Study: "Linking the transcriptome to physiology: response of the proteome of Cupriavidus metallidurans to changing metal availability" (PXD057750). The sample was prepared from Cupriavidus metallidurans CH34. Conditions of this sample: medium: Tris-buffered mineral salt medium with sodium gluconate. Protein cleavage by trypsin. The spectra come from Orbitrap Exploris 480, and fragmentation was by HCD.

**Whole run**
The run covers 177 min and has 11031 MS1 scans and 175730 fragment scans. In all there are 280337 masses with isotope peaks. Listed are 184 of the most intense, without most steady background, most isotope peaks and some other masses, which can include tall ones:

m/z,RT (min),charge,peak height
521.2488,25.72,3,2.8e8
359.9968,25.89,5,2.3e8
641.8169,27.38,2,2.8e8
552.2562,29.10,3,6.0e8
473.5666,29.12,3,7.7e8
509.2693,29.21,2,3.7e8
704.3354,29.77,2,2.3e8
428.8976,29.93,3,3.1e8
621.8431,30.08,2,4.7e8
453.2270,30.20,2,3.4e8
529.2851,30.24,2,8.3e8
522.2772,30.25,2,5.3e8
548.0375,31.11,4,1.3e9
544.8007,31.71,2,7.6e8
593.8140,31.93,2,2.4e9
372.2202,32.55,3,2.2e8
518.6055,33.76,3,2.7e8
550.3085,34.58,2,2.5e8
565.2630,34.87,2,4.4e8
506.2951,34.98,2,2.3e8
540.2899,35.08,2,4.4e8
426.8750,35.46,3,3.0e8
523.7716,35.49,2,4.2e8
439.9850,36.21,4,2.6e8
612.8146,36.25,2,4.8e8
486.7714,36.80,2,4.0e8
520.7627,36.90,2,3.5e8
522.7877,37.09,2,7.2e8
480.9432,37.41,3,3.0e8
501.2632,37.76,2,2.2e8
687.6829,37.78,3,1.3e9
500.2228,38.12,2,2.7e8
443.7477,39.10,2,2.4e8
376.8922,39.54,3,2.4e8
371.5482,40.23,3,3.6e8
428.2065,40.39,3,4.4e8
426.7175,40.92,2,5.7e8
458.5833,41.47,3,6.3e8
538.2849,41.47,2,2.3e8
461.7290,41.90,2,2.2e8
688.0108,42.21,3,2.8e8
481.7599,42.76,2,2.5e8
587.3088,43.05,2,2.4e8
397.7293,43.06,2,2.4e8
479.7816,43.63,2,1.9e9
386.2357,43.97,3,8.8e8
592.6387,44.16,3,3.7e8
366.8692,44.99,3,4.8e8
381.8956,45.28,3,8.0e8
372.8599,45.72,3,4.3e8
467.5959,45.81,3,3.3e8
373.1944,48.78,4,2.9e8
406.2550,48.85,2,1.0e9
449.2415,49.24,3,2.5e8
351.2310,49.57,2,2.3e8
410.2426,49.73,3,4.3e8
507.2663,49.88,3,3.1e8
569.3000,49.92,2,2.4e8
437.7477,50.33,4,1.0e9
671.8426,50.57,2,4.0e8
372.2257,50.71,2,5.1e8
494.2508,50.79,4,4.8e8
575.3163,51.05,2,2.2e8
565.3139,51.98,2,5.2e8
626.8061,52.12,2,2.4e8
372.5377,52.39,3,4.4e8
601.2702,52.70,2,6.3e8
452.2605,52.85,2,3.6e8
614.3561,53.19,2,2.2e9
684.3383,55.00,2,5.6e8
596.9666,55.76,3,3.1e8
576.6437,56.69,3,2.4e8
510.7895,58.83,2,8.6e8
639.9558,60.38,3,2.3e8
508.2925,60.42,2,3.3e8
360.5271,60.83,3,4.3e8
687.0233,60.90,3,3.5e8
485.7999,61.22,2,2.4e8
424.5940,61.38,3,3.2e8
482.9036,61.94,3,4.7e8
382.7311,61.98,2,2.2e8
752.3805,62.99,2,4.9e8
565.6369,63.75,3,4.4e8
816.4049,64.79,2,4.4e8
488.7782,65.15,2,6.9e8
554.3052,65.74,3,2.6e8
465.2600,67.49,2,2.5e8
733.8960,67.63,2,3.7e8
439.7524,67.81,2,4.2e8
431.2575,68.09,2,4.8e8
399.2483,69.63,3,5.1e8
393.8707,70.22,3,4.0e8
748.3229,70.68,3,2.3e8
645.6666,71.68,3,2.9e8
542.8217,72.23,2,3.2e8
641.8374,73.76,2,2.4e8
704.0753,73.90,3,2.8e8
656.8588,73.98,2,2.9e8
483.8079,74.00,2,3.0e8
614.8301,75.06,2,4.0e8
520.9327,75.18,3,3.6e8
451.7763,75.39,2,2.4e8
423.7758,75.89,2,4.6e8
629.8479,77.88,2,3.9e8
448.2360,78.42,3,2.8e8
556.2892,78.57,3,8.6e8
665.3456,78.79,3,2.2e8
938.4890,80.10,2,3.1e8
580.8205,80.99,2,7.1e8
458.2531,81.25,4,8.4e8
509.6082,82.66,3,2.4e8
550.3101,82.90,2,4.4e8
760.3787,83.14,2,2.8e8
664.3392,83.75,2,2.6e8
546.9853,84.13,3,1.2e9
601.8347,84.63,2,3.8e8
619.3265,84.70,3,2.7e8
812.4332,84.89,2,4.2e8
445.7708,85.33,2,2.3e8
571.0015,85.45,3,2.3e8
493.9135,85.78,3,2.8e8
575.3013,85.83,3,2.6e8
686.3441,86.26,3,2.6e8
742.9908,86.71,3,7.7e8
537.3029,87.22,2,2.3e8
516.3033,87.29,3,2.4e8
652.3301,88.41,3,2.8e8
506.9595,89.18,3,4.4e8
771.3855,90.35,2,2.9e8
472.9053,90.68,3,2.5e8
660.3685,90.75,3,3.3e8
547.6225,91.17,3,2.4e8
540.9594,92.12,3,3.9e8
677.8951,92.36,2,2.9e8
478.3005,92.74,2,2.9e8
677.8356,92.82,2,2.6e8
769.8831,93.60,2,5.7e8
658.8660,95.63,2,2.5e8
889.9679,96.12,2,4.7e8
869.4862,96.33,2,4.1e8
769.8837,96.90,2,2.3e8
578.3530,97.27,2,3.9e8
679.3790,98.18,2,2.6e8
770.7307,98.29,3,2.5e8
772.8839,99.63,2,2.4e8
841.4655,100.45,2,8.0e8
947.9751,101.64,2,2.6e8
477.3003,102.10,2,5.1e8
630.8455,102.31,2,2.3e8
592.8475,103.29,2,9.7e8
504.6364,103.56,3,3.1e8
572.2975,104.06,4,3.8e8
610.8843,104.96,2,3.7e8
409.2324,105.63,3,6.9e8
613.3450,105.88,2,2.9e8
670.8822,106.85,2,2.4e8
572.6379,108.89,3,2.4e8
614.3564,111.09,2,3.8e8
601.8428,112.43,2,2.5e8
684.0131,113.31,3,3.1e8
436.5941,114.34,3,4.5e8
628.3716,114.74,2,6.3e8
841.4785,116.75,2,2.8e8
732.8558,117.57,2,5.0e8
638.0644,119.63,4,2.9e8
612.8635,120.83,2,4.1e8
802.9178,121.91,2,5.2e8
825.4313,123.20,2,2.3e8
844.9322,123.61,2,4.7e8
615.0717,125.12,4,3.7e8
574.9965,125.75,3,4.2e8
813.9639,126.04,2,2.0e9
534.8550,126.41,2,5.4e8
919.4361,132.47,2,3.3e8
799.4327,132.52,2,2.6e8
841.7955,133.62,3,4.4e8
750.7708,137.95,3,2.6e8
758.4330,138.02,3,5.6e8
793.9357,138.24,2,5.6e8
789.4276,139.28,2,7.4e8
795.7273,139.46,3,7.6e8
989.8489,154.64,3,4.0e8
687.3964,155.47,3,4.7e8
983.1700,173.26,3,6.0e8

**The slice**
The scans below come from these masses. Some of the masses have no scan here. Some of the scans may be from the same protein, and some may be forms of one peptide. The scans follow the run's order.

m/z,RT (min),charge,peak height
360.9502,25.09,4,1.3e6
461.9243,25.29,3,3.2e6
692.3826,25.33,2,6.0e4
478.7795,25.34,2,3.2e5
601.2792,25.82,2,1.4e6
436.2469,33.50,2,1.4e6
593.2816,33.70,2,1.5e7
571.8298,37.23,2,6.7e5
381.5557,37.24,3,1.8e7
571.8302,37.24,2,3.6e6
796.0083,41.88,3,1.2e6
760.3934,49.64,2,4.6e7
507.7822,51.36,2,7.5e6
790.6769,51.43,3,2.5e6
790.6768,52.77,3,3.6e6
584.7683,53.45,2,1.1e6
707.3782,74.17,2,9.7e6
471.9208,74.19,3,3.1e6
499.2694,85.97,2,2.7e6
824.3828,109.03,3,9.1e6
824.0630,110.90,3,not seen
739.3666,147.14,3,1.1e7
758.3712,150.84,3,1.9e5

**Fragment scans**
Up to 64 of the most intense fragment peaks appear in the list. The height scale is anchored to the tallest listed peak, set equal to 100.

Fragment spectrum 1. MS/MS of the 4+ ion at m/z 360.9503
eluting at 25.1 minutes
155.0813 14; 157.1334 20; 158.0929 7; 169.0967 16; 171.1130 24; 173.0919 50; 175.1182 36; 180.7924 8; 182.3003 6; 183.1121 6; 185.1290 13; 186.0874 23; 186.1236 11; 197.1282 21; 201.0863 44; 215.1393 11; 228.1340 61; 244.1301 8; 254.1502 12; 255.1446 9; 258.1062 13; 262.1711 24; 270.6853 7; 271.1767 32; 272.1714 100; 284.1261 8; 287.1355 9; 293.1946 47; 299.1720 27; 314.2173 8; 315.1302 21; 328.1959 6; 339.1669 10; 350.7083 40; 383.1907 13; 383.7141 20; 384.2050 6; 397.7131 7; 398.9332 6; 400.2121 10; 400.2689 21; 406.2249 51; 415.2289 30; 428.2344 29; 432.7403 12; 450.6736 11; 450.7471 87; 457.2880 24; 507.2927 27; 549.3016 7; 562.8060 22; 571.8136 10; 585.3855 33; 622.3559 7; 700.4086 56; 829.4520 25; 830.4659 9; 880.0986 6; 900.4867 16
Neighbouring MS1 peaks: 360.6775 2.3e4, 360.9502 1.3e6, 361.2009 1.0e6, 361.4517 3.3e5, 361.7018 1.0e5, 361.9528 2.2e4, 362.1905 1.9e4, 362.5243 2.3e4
Fragment matches: y1 = 175.1182, y2 = 272.1714, y3 = 457.2880, y4 = 585.3855, y4++ = 293.1946, y5 = 700.4086, y5++ = 350.7083, y6 = 829.4520, y6++ = 415.2289, y7 = 900.4867, y7++ = 450.7471, y8++ = 507.2927, y9++ = 571.8136, b2 = 171.1130, b3 = 228.1340, b4 = 299.1720, y1-NH3 = 158.0929, y2-NH3 = 255.1446, y6-H2O++ = 406.2249, y9-H2O++ = 562.8060, a4 = 271.1767, int. LA-CO = 157.1334, int. AE-CO = 173.0919, int. LA = 185.1290, int. GGA = 186.0874, int. AE = 201.0863, int. DK = 244.1301, int. GAE = 258.1062, int. KK(cam) = 314.2173, int. GGAE = 315.1302
Putative IDs:
- LGGAELAEDKK(cam)PR (prob. 0.50)
- LGGAELAEDK(cam)KPR (prob. 0.25)
The site of the modification is ambiguous.
From: oligopeptidase A (prlC, Q1LP49), if the peptide is right

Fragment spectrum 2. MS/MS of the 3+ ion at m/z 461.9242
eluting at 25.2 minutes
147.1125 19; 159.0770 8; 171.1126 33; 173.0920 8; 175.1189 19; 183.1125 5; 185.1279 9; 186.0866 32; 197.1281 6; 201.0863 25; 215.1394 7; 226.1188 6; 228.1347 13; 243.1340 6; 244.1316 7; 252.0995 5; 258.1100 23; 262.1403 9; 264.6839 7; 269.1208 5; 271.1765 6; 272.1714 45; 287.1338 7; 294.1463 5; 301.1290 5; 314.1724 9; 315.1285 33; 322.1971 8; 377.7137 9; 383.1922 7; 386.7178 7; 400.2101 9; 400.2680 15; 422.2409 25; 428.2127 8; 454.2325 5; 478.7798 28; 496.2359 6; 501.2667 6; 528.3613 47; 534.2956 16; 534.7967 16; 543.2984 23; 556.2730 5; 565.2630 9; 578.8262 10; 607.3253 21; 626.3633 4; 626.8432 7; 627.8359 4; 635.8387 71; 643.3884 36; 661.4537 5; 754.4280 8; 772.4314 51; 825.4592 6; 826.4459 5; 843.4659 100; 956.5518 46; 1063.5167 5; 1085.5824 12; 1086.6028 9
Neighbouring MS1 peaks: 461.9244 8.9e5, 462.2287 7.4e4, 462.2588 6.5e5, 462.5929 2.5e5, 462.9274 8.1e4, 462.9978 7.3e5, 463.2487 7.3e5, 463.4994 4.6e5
Fragment matches: y1 = 175.1189, y2 = 272.1714, y3 = 400.2680, y4 = 528.3613, y4++ = 264.6839, y5 = 643.3884, y5++ = 322.1971, y6 = 772.4314, y6++ = 386.7178, y7 = 843.4659, y7++ = 422.2409, y8 = 956.5518, y8++ = 478.7798, y9 = 1085.5824, y9++ = 543.2984, y10++ = 578.8262, y11++ = 607.3253, y12++ = 635.8387, b2 = 171.1126, b3 = 228.1347, b5 = 428.2127, y5-NH3 = 626.3633, y6-H2O = 754.4280, y6-H2O++ = 377.7137, y7-H2O = 825.4592, y7-NH3 = 826.4459, y9-H2O++ = 534.2956, y12-H2O++ = 626.8432, int. AE-CO = 173.0920, int. LA = 185.1279, int. GGA = 186.0866, int. AE = 201.0863, int. EL-CO = 215.1394, int. EL = 243.1340, int. GAE = 258.1100, int. AEL = 314.1724, int. GGAE = 315.1285, int. EDKK = 501.2667, y9-H2O++ iso1 = 534.7967
Putative IDs:
- LGGAELAEDKKPR (prob. 0.99)
From: oligopeptidase A (prlC, Q1LP49)

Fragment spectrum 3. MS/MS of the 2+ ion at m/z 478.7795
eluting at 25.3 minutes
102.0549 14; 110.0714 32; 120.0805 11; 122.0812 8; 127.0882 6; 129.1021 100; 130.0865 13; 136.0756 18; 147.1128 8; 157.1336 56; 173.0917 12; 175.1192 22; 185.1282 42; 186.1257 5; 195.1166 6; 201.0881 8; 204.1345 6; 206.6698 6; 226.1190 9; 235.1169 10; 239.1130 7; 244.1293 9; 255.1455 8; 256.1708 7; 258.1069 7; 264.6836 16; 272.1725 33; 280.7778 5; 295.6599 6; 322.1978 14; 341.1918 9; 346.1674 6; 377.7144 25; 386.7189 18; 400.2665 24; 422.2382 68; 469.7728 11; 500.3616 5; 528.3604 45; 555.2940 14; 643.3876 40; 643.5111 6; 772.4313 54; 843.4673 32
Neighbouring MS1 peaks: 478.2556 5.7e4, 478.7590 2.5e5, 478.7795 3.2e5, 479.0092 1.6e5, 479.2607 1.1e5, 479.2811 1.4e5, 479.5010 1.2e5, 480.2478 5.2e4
Relative to scan 2, the neutral mass is about 427.21 Da lighter. The peaks in common include that scan's y4, y4++, y5, y5++, y6, y6++, y7 and y7++.
Fragment matches: y1 = 175.1192, y2 = 272.1725, y3 = 400.2665, y4 = 528.3604, y4++ = 264.6836, y5 = 643.3876, y5++ = 322.1978, y6 = 772.4313, y6++ = 386.7189, y7 = 843.4673, y7++ = 422.2382, b2 = 185.1282, y2-NH3 = 255.1455, y4-NH3++ = 256.1708, y6-H2O++ = 377.7144, a2 = 157.1336, p-H2O++ = 469.7728, int. AE-CO = 173.0917, int. AE = 201.0881, int. DK = 244.1293, immonium E = 102.0549
Putative IDs:
- LAEDKKPR (prob. 0.99)
From: oligopeptidase A (prlC, Q1LP49)

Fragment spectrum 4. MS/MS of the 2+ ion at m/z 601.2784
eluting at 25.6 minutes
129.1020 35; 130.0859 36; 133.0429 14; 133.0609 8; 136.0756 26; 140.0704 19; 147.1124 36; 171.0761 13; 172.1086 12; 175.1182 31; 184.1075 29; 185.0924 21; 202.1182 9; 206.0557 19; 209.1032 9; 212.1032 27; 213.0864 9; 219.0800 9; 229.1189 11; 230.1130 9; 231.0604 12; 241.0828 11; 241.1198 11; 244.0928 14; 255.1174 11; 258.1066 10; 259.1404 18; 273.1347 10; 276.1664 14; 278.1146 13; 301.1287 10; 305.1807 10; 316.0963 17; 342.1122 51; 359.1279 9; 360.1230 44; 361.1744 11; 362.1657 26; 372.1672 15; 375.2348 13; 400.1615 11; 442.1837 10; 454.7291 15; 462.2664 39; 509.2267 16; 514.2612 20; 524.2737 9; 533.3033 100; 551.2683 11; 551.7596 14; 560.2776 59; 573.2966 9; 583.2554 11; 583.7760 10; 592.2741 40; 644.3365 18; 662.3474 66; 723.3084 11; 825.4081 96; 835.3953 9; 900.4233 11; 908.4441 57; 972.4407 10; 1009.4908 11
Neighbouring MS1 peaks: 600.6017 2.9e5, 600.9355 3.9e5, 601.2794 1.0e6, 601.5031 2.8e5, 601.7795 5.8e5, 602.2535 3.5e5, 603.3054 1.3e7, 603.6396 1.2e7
Fragment matches: y1 = 175.1182, y2 = 276.1664, y3 = 375.2348, y4 = 462.2664, y5 = 533.3033, y6 = 662.3474, y7 = 825.4081, y8 = 972.4407, b2 = 230.1130, y2-NH3 = 259.1404, y6-H2O = 644.3365, y8-CH4SO = 908.4441, y9-CH4SO = 1009.4908, b2-H2O = 212.1032, b2-NH3 = 213.0864, b3-NH3 = 360.1230, a2 = 202.1182, p-H2O++ = 592.2741, immonium Y = 136.0756
Putative IDs:
- QTM(ox)YEASVTR (prob. 0.99)
From: oligopeptidase A (prlC, Q1LP49)

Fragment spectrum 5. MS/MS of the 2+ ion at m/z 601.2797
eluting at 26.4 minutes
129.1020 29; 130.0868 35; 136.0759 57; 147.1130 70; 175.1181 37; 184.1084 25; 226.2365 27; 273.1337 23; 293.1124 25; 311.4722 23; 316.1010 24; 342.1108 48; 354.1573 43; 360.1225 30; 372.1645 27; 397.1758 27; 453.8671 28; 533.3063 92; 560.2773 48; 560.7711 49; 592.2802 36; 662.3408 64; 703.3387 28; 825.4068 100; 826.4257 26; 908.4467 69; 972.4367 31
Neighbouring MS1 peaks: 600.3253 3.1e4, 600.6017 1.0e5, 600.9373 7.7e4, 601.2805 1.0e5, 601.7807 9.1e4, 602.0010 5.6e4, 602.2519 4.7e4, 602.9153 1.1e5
Same precursor as scan 4. The peaks in common include scan 4's y1, y5, y6, y7 and y8.
Fragment matches: y1 = 175.1181, y5 = 533.3063, y6 = 662.3408, y7 = 825.4068, y8 = 972.4367, y8-CH4SO = 908.4467, b3-NH3 = 360.1225, p-H2O++ = 592.2802, immonium Y = 136.0759
Putative IDs:
- QTM(ox)YEASVTR (prob. 0.99)
From: oligopeptidase A (prlC, Q1LP49)

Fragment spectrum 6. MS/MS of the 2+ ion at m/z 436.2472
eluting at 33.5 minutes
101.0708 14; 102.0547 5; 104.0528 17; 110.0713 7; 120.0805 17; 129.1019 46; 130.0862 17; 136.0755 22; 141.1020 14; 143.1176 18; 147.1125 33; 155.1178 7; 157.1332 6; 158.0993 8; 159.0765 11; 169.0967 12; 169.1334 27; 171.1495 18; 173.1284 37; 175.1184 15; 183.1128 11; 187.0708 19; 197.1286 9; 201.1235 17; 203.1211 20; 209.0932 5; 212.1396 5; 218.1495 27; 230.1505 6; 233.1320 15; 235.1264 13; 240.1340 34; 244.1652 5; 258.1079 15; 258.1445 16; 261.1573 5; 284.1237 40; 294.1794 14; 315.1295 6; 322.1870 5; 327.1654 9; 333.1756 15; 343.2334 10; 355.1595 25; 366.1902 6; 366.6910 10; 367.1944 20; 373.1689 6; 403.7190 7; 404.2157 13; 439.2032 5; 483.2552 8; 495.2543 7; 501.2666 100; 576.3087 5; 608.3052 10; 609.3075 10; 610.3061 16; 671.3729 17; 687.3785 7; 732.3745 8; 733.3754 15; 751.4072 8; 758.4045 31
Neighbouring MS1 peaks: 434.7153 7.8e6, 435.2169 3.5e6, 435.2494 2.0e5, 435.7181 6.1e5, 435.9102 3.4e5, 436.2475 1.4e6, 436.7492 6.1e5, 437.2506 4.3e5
Fragment matches: y1 = 147.1125, y2 = 218.1495, y3 = 333.1756, y4 = 404.2157, y5 = 501.2666, y7 = 671.3729, y8 = 758.4045, b2 = 201.1235, b3 = 258.1445, y1-H2O = 129.1019, y1-NH3 = 130.0862, y5-H2O = 483.2552, b2-H2O = 183.1128, b3-H2O = 240.1340, a2 = 173.1284, a3 = 230.1505, int. ADA = 258.1079, int. PAD = 284.1237, int. PADA = 355.1595
Putative IDs:
- LSGIPADAK (prob. 0.99)
From: oligopeptidase A (prlC, Q1LP49)

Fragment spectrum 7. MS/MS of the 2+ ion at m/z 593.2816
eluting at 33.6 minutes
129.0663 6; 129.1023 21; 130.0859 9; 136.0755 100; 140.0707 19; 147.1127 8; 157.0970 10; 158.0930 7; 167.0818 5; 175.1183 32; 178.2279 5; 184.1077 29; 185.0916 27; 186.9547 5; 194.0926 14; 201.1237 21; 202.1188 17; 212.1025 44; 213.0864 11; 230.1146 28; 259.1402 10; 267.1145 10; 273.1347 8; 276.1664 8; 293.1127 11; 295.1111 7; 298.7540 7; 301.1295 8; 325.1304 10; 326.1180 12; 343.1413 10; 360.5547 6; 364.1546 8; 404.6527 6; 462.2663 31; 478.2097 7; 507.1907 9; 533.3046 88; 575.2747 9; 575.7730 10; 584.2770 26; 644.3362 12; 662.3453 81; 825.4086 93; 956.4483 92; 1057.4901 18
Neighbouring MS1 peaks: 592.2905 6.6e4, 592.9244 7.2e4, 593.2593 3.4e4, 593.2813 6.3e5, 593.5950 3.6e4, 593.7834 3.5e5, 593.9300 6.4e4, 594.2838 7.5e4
Relative to scan 4, this peptide measures about 15.99 Da lighter. Shared peaks include scan 4's b2, y1, y2, y4, y5, y6 and y7. Moved by the same mass: scan 4's y8 to 956.4483.
Fragment matches: y1 = 175.1183, y2 = 276.1664, y4 = 462.2663, y5 = 533.3046, y6 = 662.3453, y7 = 825.4086, y8 = 956.4483, y9 = 1057.4901, b2 = 230.1146, y1-NH3 = 158.0930, y2-NH3 = 259.1402, y6-H2O = 644.3362, b2-H2O = 212.1025, b2-NH3 = 213.0864, b3-H2O = 343.1413, b4-NH3 = 507.1907, a2 = 202.1188, p-H2O++ = 584.2770, int. VT = 201.1237, int. MY-CO = 267.1145, int. YE = 293.1127, int. MY = 295.1111, immonium Y = 136.0755
Putative IDs:
- QTMYEASVTR (prob. 0.99)
From: oligopeptidase A (prlC, Q1LP49)

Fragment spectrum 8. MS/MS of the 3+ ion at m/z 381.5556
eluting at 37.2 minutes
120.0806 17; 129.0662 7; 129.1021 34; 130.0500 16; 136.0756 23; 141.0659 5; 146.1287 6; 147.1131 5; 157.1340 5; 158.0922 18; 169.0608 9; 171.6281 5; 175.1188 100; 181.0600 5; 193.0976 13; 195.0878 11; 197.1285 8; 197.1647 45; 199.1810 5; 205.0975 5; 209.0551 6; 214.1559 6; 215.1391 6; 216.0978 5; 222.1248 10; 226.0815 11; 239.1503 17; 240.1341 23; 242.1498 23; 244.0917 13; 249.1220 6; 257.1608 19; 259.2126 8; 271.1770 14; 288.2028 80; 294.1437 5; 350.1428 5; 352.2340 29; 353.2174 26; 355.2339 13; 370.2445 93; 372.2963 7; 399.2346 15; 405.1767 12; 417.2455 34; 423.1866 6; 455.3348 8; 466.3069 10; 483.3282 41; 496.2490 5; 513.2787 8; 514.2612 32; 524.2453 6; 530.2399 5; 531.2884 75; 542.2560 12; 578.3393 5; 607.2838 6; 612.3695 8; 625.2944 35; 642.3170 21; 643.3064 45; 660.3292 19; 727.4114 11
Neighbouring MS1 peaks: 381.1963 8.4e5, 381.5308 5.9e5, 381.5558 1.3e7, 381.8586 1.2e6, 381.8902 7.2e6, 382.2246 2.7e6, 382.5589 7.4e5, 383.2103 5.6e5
Fragment matches: y1 = 175.1188, y2 = 288.2028, y3 = 417.2455, y4 = 531.2884, y5 = 660.3292, b2 = 257.1608, b3 = 370.2445, b4 = 483.3282, b5 = 612.3695, y1-NH3 = 158.0922, y2-NH3 = 271.1770, y3-H2O = 399.2346, y4-H2O = 513.2787, y4-NH3 = 514.2612, y5-H2O = 642.3170, y5-NH3 = 643.3064, b2-H2O = 239.1503, b2-NH3 = 240.1341, b2-H2O++ = 120.0806, b3-H2O = 352.2340, b3-NH3 = 353.2174, b4-NH3 = 466.3069, a4 = 455.3348, int. QL-CO = 214.1559, int. EN-CO = 216.0978, int. EN-H2O = 226.0815, int. QL = 242.1498, int. EN = 244.0917, int. QLL = 355.2339
Putative IDs:
- KQLLENELR (prob. 0.99)
From: oligopeptidase A (prlC, Q1LP49)

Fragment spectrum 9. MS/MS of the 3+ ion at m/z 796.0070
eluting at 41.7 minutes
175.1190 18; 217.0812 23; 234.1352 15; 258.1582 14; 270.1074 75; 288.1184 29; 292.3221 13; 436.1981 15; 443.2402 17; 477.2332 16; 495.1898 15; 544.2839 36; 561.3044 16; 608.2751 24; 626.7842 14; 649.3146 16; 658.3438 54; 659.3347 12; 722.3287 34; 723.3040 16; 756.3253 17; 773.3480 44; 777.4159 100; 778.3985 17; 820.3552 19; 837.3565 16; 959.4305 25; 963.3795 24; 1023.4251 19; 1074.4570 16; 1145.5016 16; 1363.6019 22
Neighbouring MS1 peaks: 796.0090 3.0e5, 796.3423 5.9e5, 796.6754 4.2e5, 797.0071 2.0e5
Fragment matches: y1 = 175.1190, y3 = 436.1981, y5 = 608.2751, y6 = 722.3287, y7 = 837.3565, y8 = 1023.4251, b3 = 288.1184, b14 = 1363.6019, y2-CH4SO = 258.1582, y4-CH4SO = 443.2402, y5-CH4SO = 544.2839, y8-CH4SO = 959.4305, y9-CH4SO = 1074.4570, y10-CH4SO = 1145.5016, b3-H2O = 270.1074
Putative IDs:
- ASELGPQHGN(deam)GQADWDNTANM(ox)R (prob. 0.80)
- ASELGPQHGNGQ(deam)ADWDNTANM(ox)R (prob. 0.05)
From: oligopeptidase A (prlC, Q1LP49)

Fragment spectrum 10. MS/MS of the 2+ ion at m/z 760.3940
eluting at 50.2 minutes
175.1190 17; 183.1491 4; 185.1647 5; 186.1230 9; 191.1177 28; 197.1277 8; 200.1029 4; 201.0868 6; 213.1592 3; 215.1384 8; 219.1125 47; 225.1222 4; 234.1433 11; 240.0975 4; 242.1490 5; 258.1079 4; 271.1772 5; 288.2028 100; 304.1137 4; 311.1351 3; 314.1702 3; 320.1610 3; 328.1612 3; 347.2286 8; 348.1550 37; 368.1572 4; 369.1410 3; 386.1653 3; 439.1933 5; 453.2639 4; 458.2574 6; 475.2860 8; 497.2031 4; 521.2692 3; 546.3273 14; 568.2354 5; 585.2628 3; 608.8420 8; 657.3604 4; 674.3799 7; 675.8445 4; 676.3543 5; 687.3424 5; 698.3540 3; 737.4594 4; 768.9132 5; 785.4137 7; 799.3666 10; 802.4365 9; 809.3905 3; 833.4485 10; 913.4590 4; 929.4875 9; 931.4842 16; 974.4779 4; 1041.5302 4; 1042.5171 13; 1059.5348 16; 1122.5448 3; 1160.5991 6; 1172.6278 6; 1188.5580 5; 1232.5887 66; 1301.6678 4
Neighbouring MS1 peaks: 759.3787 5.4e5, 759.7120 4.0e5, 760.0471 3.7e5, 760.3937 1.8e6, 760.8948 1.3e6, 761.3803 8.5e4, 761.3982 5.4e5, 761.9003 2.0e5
Fragment matches: y2 = 234.1433, y3 = 347.2286, y4 = 475.2860, y5 = 546.3273, y6 = 674.3799, y7 = 802.4365, y8 = 931.4842, y9 = 1059.5348, y10 = 1172.6278, y11 = 1301.6678, b2 = 219.1125, b3 = 348.1550, y4-NH3 = 458.2574, y6-NH3 = 657.3604, y7-NH3 = 785.4137, y9-H2O = 1041.5302, y9-NH3 = 1042.5171, y9-H2O++ = 521.2692, a2 = 191.1177, a3 = 320.1610, int. QA = 200.1029, int. AE = 201.0868, int. QE-H2O = 240.0975, int. IQ = 242.1490, int. QE = 258.1079, int. AEI = 314.1702, int. QQA = 328.1612, int. QEQ-H2O = 368.1572, int. QEQ = 386.1653
Putative IDs:
- FAEIQEQQAQLSK (prob. 0.99)
From: oligopeptidase A (prlC, Q1LP49)

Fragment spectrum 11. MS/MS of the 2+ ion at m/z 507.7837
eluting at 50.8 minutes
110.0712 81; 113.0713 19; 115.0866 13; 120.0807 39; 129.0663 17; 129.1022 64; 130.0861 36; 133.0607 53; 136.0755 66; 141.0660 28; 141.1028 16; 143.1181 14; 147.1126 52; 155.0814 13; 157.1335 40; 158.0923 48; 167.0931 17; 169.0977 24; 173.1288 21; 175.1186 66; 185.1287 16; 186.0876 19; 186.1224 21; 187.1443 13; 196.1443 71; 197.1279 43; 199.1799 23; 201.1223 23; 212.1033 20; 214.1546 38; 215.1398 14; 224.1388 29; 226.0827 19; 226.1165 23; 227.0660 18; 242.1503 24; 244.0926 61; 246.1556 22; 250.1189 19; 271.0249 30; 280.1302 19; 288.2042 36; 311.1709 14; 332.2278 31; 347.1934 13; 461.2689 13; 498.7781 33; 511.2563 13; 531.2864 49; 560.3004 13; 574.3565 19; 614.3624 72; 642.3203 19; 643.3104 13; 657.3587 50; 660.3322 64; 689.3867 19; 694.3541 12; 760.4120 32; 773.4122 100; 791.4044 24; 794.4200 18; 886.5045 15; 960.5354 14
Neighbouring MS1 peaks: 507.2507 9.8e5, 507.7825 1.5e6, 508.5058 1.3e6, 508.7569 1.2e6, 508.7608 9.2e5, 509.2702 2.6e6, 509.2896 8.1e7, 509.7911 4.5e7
Relative to scan 8, this peptide measures about 128.09 Da lighter. Shared peaks include scan 8's y1, y2, y4 and y5. Moved by the same mass: scan 8's b3 to 242.1503 (b2 here).
Fragment matches: y1 = 175.1186, y2 = 288.2042, y4 = 531.2864, y5 = 660.3322, y6 = 773.4122, y7 = 886.5045, b2 = 242.1503, y1-NH3 = 158.0923, y5-H2O = 642.3203, y5-NH3 = 643.3104, b2-H2O = 224.1388, a2 = 214.1546, p-H2O++ = 498.7781
Putative IDs:
- QLLENELR (prob. 0.99)
From: oligopeptidase A (prlC, Q1LP49)

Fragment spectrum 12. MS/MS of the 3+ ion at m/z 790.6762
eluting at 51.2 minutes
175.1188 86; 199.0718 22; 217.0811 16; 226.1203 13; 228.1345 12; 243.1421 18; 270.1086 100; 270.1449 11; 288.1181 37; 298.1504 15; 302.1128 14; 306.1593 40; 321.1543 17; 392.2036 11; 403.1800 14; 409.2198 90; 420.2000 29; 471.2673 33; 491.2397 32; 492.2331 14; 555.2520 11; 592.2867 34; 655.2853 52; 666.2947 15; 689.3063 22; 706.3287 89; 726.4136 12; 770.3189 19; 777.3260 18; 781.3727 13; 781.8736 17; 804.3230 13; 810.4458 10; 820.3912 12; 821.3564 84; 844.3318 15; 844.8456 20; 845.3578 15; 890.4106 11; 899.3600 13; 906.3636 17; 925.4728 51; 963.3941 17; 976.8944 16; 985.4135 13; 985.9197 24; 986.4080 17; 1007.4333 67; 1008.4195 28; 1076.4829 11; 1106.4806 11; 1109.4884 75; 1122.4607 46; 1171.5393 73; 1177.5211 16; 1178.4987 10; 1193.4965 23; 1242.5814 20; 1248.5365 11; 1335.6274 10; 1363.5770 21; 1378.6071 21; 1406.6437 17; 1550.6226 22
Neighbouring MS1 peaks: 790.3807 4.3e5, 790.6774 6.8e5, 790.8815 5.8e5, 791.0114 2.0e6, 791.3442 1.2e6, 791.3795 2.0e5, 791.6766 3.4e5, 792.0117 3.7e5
Fragment matches: y1 = 175.1188, y2 = 306.1593, y3 = 420.2000, y4 = 491.2397, y5 = 592.2867, y6 = 706.3287, y7 = 821.3564, y8 = 1007.4333, y9 = 1122.4607, y10 = 1193.4965, y14 = 1550.6226, y18++ = 985.4135, y20++ = 1106.4806, b3 = 288.1181, b8 = 820.3912, b12 = 1177.5211, b14 = 1363.5770, y3-NH3 = 403.1800, y6-NH3 = 689.3063, y7-NH3 = 804.3230, y16-H2O++ = 899.3600, y18-NH3++ = 976.8944, b3-H2O = 270.1086, int. SE-H2O = 199.0718, int. SE = 217.0811, int. PQ = 226.1203, int. DW = 302.1128, y18++ iso1 = 985.9197
Putative IDs:
- ASELGPQHGN(deam)GQADWDNTANMR (prob. 0.90)
From: oligopeptidase A (prlC, Q1LP49)

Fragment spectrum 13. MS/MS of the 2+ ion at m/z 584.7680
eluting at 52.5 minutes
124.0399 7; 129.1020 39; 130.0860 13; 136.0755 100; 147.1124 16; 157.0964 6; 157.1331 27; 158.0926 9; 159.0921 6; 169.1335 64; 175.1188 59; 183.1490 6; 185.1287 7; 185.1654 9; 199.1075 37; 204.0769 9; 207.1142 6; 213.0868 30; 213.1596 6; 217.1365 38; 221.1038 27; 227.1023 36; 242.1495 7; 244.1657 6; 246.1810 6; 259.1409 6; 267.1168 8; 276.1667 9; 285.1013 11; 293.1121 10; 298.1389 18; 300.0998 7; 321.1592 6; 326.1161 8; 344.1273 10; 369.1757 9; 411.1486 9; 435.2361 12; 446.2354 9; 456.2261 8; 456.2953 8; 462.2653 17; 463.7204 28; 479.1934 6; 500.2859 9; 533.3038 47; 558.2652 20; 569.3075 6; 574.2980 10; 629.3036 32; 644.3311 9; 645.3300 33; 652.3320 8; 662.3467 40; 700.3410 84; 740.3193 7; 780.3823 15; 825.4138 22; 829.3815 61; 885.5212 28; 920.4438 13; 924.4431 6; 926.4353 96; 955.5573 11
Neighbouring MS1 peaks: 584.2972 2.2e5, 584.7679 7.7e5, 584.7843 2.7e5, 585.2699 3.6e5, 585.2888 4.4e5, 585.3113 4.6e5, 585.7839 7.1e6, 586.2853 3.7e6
Against scan 7, the neutral mass is about 17.03 Da lighter. The peaks in common include that scan's y1, y2, y4, y5, y6 and y7. Shifted by that mass: scan 7's b2 to 213.0868.
Fragment matches: y1 = 175.1188, y2 = 276.1667, y4 = 462.2653, y5 = 533.3038, y6 = 662.3467, y7 = 825.4138, b2 = 213.0868, b3 = 344.1273, y1-NH3 = 158.0926, y2-NH3 = 259.1409, y6-H2O = 644.3311, b3-H2O = 326.1161, immonium Y = 136.0755
Putative IDs:
- (pyro)-QTMYEASVTR (prob. 0.99)
From: oligopeptidase A (prlC, Q1LP49)

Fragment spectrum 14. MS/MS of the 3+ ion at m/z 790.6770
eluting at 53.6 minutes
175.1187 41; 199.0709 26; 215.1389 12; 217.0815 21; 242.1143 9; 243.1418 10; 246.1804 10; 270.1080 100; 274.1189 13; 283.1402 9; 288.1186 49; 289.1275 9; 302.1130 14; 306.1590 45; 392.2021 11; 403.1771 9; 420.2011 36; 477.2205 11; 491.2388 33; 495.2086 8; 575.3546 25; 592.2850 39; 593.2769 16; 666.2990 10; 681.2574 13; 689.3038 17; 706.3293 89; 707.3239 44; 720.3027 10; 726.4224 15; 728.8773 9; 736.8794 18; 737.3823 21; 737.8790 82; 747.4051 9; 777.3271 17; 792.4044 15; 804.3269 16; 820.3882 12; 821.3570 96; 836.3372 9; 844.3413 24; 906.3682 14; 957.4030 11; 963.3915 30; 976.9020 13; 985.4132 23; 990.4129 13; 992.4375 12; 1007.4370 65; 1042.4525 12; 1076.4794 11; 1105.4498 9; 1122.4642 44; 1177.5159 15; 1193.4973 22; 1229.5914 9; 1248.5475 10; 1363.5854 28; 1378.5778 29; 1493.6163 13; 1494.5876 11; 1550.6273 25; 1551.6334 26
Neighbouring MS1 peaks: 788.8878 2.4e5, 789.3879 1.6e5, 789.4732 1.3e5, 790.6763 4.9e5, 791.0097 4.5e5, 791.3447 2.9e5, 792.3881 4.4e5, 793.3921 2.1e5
Same precursor as scan 12, but 2 min later. Shared peaks include scan 12's y5, y6, y7, y8, y9, y10, y14 and y18++.
Fragment matches: y1 = 175.1187, y2 = 306.1590, y3 = 420.2011, y4 = 491.2388, y5 = 592.2850, y6 = 706.3293, y7 = 821.3570, y8 = 1007.4370, y9 = 1122.4642, y10 = 1193.4973, y12 = 1378.5778, y13 = 1493.6163, y14 = 1550.6273, y15++ = 844.3413, y18++ = 985.4132, b3 = 288.1186, b8 = 820.3882, b10 = 992.4375, b12 = 1177.5159, b13 = 1248.5475, b14 = 1363.5854, y3-NH3 = 403.1771, y6-NH3 = 689.3038, y7-NH3 = 804.3269, y8-NH3 = 990.4129, y18-NH3++ = 976.9020, b3-H2O = 270.1080, a8 = 792.4044, int. SE-H2O = 199.0709, int. SE = 217.0815, int. DW-CO = 274.1189, int. GPQ = 283.1402, int. DW = 302.1130, y14 iso1 = 1551.6334
Putative IDs:
- ASELGPQHGN(deam)GQADWDNTANMR (prob. 0.98)
From: oligopeptidase A (prlC, Q1LP49)

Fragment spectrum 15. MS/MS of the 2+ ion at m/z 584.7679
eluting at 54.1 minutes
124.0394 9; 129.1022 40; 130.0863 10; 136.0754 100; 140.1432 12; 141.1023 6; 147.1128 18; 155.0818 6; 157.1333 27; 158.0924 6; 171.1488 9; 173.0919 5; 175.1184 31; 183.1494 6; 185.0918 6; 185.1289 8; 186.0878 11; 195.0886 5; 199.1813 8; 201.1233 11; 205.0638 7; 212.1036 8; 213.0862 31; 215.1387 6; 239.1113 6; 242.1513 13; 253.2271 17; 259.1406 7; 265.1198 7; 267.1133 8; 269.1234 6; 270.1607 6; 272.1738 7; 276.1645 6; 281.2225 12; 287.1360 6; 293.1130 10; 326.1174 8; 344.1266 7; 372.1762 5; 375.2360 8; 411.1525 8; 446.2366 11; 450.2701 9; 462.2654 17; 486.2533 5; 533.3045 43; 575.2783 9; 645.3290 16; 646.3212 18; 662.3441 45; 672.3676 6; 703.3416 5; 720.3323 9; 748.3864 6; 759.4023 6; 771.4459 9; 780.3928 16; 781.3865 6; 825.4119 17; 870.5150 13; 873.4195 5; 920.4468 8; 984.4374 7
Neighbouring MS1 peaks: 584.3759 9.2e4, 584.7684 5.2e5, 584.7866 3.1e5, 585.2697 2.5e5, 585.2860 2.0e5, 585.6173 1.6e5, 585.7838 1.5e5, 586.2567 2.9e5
Same precursor as scan 13, but 2 min later. Shared peaks include scan 13's b2, b3, y1, y2, y4, y5, y6 and y7.
Fragment matches: y1 = 175.1184, y2 = 276.1645, y3 = 375.2360, y4 = 462.2654, y5 = 533.3045, y6 = 662.3441, y7 = 825.4119, b2 = 213.0862, b3 = 344.1266, y1-NH3 = 158.0924, y2-NH3 = 259.1406, b3-H2O = 326.1174, a2 = 185.0918, int. VT = 201.1233, int. YE-CO = 265.1198, int. YE = 293.1130, immonium Y = 136.0754
Putative IDs:
- (pyro)-QTMYEASVTR (prob. 0.99)
From: oligopeptidase A (prlC, Q1LP49)

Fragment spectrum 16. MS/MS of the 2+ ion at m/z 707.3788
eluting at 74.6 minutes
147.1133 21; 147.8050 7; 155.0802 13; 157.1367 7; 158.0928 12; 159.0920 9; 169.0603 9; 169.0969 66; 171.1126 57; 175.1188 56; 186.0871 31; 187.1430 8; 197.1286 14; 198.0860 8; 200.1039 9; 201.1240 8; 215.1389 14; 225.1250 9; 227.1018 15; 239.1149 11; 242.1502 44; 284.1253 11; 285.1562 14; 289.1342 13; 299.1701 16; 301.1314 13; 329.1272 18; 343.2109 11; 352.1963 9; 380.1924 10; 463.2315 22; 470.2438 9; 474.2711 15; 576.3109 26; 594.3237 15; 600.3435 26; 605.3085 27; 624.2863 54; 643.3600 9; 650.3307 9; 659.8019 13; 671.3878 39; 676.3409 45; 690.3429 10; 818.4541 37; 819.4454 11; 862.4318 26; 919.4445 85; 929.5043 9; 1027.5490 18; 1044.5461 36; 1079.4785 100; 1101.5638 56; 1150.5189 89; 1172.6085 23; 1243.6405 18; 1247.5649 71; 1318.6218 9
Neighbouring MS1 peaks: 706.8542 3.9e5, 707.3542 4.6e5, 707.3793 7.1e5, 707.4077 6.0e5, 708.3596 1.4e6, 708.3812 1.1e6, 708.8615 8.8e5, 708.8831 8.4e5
Fragment matches: y1 = 175.1188, y3 = 343.2109, y6 = 600.3435, y7 = 671.3878, y8 = 818.4541, y10 = 1044.5461, y11 = 1101.5638, y12 = 1172.6085, y13 = 1243.6405, b2 = 171.1126, b3 = 242.1502, y1-NH3 = 158.0928, b5-H2O = 352.1963, int. AAG = 200.1039, int. GPE = 284.1253, int. VAAG = 299.1701
Putative IDs:
- AVAAGPEFAGLSPAR (prob. 0.99)
From: oligopeptidase A (prlC, Q1LP49)

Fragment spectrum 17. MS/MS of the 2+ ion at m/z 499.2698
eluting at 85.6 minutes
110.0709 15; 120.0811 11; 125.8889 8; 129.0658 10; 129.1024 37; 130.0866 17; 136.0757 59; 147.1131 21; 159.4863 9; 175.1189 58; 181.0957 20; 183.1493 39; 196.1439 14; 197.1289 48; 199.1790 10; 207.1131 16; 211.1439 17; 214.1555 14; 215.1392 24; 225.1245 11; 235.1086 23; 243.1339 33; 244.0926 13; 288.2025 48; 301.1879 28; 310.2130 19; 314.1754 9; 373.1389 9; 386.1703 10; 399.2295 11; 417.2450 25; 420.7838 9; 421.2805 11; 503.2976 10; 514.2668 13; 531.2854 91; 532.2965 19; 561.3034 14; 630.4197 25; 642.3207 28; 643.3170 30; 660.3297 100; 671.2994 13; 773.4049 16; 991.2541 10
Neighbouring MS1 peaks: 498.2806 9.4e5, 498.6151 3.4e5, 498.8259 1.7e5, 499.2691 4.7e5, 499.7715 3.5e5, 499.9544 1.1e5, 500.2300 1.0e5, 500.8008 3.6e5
Compared with scan 11, this peptide measures about 17.03 Da lighter. Shared peaks include that scan's y1, y2, y4, y5 and y6. Shifted by that mass: scan 11's b2 to 225.1245.
Fragment matches: y1 = 175.1189, y2 = 288.2025, y3 = 417.2450, y4 = 531.2854, y5 = 660.3297, y6 = 773.4049, b2 = 225.1245, y3-H2O = 399.2295, y4-NH3 = 514.2668, y5-H2O = 642.3207, b2-H2O = 207.1131, a2 = 197.1289, a3 = 310.2130, int. LE-CO = 215.1392, int. LE = 243.1339, int. EN = 244.0926
Putative IDs:
- (pyro)-QLLENELR (prob. 0.99)
From: oligopeptidase A (prlC, Q1LP49)

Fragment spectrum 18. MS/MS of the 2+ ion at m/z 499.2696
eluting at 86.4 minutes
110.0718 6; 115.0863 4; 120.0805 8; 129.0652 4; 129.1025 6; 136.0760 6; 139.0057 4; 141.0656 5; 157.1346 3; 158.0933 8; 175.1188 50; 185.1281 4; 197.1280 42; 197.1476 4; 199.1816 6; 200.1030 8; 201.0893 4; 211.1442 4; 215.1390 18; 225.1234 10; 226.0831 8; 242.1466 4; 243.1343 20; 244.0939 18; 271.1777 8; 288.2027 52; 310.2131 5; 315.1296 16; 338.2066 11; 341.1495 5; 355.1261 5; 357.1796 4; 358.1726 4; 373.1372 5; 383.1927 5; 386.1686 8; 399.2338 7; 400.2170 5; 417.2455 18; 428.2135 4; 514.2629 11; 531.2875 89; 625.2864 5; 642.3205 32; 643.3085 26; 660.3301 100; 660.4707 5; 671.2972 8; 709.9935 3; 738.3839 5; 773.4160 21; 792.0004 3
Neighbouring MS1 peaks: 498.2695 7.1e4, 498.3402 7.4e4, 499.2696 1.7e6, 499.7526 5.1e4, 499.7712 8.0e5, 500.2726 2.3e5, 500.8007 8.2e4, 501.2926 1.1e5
The same precursor as scan 17. Shared peaks include scan 17's b2, y1, y2, y3, y4, y5 and y6.
Fragment matches: y1 = 175.1188, y2 = 288.2027, y3 = 417.2455, y4 = 531.2875, y5 = 660.3301, y6 = 773.4160, b2 = 225.1234, b3 = 338.2066, y1-NH3 = 158.0933, y2-NH3 = 271.1777, y3-H2O = 399.2338, y3-NH3 = 400.2170, y4-NH3 = 514.2629, y5-H2O = 642.3205, y5-NH3 = 643.3085, a2 = 197.1280, a3 = 310.2131, int. LE-CO = 215.1390, int. EN-H2O = 226.0831, int. LE = 243.1343, int. EN = 244.0939, int. ENE-H2O = 355.1261, int. LEN = 357.1796, int. ENE = 373.1372
Putative IDs:
- (pyro)-QLLENELR (prob. 0.99)
From: oligopeptidase A (prlC, Q1LP49)

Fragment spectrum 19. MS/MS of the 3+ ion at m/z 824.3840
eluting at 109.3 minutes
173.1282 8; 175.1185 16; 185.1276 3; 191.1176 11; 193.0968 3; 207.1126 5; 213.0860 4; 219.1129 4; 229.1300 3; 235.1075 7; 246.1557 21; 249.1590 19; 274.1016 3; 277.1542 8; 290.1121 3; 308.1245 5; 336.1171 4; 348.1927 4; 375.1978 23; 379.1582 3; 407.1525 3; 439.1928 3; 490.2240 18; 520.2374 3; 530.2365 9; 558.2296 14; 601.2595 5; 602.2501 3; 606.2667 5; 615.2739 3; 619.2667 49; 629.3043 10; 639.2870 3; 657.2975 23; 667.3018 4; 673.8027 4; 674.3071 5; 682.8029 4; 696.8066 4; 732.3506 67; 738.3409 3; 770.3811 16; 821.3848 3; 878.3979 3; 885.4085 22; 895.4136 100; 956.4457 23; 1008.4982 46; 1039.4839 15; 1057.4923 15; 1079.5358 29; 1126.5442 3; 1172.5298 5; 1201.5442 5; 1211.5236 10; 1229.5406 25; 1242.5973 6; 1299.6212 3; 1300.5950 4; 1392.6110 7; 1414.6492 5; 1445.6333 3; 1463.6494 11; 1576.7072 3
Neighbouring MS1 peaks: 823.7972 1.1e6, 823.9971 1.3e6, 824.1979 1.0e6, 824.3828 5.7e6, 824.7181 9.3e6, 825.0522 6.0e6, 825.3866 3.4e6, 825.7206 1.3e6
Fragment matches: y1 = 175.1185, y2 = 246.1557, y3 = 375.1978, y4 = 490.2240, y5 = 619.2667, y6 = 732.3506, y7 = 895.4136, y8 = 1008.4982, y9 = 1079.5358, y10 = 1242.5973, y11 = 1299.6212, y12 = 1414.6492, b2 = 219.1129, b5 = 558.2296, b6 = 657.2975, b7 = 770.3811, b8 = 885.4085, b9 = 956.4457, b10 = 1057.4923, b11 = 1172.5298, b12 = 1229.5406, b12++ = 615.2739, b13 = 1392.6110, b13++ = 696.8066, b14 = 1463.6494, y2-NH3 = 229.1300, y5-H2O = 601.2595, b6-H2O = 639.2870, b10-H2O = 1039.4839, b12-H2O = 1211.5236, b12-H2O++ = 606.2667, b14-H2O = 1445.6333, a2 = 191.1176, a5 = 530.2365, a6 = 629.3043, a12 = 1201.5442, int. AL = 185.1276, int. FS-CO = 207.1126, int. FS = 235.1075, int. LY-CO = 249.1590, int. TN(deam)G = 274.1016, int. LY = 277.1542, int. N(deam)GY = 336.1171, int. YAL = 348.1927, int. N(deam)GYA = 407.1525, int. SDHV = 439.1928
Putative IDs:
- AFSDHVLDATN(deam)GYALYIEDEAR (prob. 0.99)
From: oligopeptidase A (prlC, Q1LP49)

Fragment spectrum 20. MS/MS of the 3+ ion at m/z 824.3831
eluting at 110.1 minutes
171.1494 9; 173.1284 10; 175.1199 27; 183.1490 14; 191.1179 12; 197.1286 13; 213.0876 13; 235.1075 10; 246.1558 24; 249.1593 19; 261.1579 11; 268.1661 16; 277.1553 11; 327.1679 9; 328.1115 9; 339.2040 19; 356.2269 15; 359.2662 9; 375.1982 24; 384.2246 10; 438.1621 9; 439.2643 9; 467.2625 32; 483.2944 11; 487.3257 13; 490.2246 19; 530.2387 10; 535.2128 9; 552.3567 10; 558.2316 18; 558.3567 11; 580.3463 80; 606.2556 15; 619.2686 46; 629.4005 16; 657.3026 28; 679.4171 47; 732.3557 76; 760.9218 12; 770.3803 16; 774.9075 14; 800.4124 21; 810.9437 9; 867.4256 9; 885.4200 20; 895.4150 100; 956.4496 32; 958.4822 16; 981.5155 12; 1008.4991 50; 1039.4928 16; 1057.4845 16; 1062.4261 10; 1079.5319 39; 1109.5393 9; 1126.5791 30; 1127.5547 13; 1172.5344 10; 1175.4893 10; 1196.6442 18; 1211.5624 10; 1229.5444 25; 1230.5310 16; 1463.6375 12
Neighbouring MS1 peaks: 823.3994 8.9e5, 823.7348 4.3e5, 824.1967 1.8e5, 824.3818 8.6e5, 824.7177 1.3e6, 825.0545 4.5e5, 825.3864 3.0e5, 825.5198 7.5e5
The same precursor as scan 19. Recurring here: scan 19's y2, y3, y4, y5, y6, y7, y8 and y9.
Fragment matches: y1 = 175.1199, y2 = 246.1558, y3 = 375.1982, y4 = 490.2246, y5 = 619.2686, y6 = 732.3557, y7 = 895.4150, y8 = 1008.4991, y9 = 1079.5319, b5 = 558.2316, b6 = 657.3026, b7 = 770.3803, b8 = 885.4200, b9 = 956.4496, b10 = 1057.4845, b11 = 1172.5344, b12 = 1229.5444, b14 = 1463.6375, b10-H2O = 1039.4928, a2 = 191.1179, a5 = 530.2387, int. FS = 235.1075, int. LY-CO = 249.1593, int. LY = 277.1553
Putative IDs:
- AFSDHVLDATN(deam)GYALYIEDEAR (prob. 0.98)
From: oligopeptidase A (prlC, Q1LP49)

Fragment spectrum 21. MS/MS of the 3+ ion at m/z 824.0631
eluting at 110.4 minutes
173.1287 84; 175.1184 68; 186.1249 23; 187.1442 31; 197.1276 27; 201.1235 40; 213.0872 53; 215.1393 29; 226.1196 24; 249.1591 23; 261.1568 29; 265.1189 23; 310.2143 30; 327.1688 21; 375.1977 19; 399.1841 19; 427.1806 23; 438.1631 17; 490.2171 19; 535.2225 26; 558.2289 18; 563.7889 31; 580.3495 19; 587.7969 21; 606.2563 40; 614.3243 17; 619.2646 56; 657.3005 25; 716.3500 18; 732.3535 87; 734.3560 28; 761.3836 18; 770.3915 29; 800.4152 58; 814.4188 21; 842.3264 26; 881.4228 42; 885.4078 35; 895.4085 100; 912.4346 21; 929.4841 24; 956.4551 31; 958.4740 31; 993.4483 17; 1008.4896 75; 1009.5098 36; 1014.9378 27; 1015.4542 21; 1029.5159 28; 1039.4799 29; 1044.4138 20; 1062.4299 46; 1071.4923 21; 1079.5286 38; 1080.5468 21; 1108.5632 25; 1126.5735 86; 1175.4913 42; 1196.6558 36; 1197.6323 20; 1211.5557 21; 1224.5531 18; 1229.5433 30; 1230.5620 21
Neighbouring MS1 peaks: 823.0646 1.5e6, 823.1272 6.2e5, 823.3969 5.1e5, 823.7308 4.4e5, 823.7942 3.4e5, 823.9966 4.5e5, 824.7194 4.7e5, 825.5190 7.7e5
Against scan 20, the neutral mass is about 0.96 Da lighter. The peaks in common include that scan's y1, y3, y4, y5, y6, y7, y8 and y9.
Fragment matches: y1 = 175.1184, y3 = 375.1977, y4 = 490.2171, y5 = 619.2646, y6 = 732.3535, y7 = 895.4085, y8 = 1008.4896, y9 = 1079.5286, b5 = 558.2289, b6 = 657.3005, b7 = 770.3915, b8 = 885.4078, b9 = 956.4551, b10-H2O = 1039.4799, b12-NH3 = 1211.5557
Putative IDs:
- AFSDHVLDATNGYALYIEDEAR (prob. 0.90)
From: oligopeptidase A (prlC, Q1LP49)

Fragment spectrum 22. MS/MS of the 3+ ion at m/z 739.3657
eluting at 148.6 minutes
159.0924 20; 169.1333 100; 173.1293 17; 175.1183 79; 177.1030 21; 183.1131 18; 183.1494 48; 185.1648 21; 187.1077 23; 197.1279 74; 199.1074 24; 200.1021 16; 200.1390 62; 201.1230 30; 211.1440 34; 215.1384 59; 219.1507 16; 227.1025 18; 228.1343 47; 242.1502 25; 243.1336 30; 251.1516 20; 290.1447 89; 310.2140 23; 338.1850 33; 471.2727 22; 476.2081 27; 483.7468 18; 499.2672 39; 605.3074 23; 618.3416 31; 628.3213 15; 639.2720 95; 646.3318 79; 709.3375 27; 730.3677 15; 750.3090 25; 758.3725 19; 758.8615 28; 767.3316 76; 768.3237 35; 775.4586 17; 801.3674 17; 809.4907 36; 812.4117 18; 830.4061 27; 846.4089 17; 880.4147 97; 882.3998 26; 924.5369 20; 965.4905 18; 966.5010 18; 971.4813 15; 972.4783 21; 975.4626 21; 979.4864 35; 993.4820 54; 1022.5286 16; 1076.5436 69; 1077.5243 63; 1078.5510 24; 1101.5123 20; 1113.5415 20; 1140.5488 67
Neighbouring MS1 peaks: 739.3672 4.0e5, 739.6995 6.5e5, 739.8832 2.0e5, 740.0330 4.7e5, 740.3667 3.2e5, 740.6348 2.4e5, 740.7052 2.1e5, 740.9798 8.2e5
Fragment matches: y1 = 175.1183, y2 = 290.1447, y4 = 476.2081, y5 = 639.2720, y6 = 767.3316, y7 = 880.4147, y8 = 979.4864, y9 = 1076.5436, b4 = 499.2672, b5 = 646.3318, b8 = 993.4820, b9 = 1140.5488, y6-NH3 = 750.3090, b5-H2O = 628.3213, b7-H2O = 812.4117, b8-H2O = 975.4626, a4 = 471.2727, a5 = 618.3416, a8 = 965.4905, int. PV-CO = 169.1333, int. PV = 197.1279, int. TL = 215.1384, int. LQ = 242.1502, int. LH = 251.1516, int. PVL = 310.2140, a8 iso1 = 966.5010
Putative IDs:
- FTLHFPSYFPVLQYADDR (prob. 0.99)
From: oligopeptidase A (prlC, Q1LP49)

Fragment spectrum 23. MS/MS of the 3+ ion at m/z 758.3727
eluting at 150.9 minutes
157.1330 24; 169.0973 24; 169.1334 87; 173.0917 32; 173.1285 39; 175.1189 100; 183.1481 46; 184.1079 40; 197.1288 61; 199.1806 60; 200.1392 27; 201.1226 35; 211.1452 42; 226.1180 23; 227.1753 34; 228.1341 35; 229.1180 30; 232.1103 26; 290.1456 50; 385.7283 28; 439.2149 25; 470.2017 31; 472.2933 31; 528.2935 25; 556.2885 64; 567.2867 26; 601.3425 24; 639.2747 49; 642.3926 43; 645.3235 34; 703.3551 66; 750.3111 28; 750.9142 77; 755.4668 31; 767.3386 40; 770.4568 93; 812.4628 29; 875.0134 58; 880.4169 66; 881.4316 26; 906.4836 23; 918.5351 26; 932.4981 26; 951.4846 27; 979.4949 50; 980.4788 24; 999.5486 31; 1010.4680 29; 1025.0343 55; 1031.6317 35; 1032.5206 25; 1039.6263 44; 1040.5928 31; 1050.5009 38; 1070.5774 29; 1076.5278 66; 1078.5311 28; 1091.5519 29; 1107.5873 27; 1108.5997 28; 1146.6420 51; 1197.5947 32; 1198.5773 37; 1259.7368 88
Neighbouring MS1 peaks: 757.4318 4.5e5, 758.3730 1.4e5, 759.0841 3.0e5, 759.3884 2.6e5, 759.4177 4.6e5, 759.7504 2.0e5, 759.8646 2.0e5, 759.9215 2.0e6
Fragment matches: y1 = 175.1189, y2 = 290.1456, y5 = 639.2747, y6 = 767.3386, y7 = 880.4169, y8 = 979.4949, y9 = 1076.5278, b4 = 556.2885, b5 = 703.3551, b8 = 1050.5009, b9 = 1197.5947, y6-NH3 = 750.3111, a4 = 528.2935
Putative IDs:
- (cam)-FTLHFPSYFPVLQYADDR (prob. 0.35)
- FTLH(cam)FPSYFPVLQYADDR (prob. 0.35)
The site of the modification is ambiguous.
From: oligopeptidase A (prlC, Q1LP49), if the peptide is right

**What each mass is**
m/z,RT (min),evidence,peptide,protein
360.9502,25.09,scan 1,LGGAELAEDKK(cam)PR (only a guess),"prlC, if the peptide is right"
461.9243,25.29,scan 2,LGGAELAEDKKPR,prlC
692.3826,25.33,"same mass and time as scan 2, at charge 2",LGGAELAEDKKPR,prlC
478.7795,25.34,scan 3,LAEDKKPR,prlC
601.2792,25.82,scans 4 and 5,QTM(ox)YEASVTR,prlC
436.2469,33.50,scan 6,LSGIPADAK,prlC
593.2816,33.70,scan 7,QTMYEASVTR,prlC
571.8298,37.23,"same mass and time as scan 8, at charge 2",KQLLENELR,prlC
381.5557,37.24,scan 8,KQLLENELR,prlC
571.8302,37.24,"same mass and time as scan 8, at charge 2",KQLLENELR,prlC
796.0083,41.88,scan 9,ASELGPQHGN(deam)GQADWDNTANM(ox)R (uncertain),prlC
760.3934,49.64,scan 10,FAEIQEQQAQLSK,prlC
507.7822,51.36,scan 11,QLLENELR,prlC
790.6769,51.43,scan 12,ASELGPQHGN(deam)GQADWDNTANMR,prlC
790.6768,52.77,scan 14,ASELGPQHGN(deam)GQADWDNTANMR,prlC
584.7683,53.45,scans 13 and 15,(pyro)-QTMYEASVTR,prlC
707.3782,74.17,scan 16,AVAAGPEFAGLSPAR,prlC
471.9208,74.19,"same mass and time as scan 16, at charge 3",AVAAGPEFAGLSPAR,prlC
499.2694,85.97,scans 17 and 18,(pyro)-QLLENELR,prlC
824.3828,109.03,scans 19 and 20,AFSDHVLDATN(deam)GYALYIEDEAR,prlC
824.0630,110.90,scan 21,AFSDHVLDATNGYALYIEDEAR,prlC
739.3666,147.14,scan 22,FTLHFPSYFPVLQYADDR,prlC
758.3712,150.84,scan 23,(cam)-FTLHFPSYFPVLQYADDR (only a guess),"prlC, if the peptide is right"

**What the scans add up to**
- Scans 2, 3, 4, 5, 6, 7, 8, 9, 10, 11, 12, 13, 14, 15, 16, 17, 18, 19, 20, 21 and 22: 11 peptides of oligopeptidase A (prlC, Q1LP49). These scans cover residues 119-142, 146-202, 219-236 and 240-271 of its 700 residues. Scans 1 and 23 may belong here too.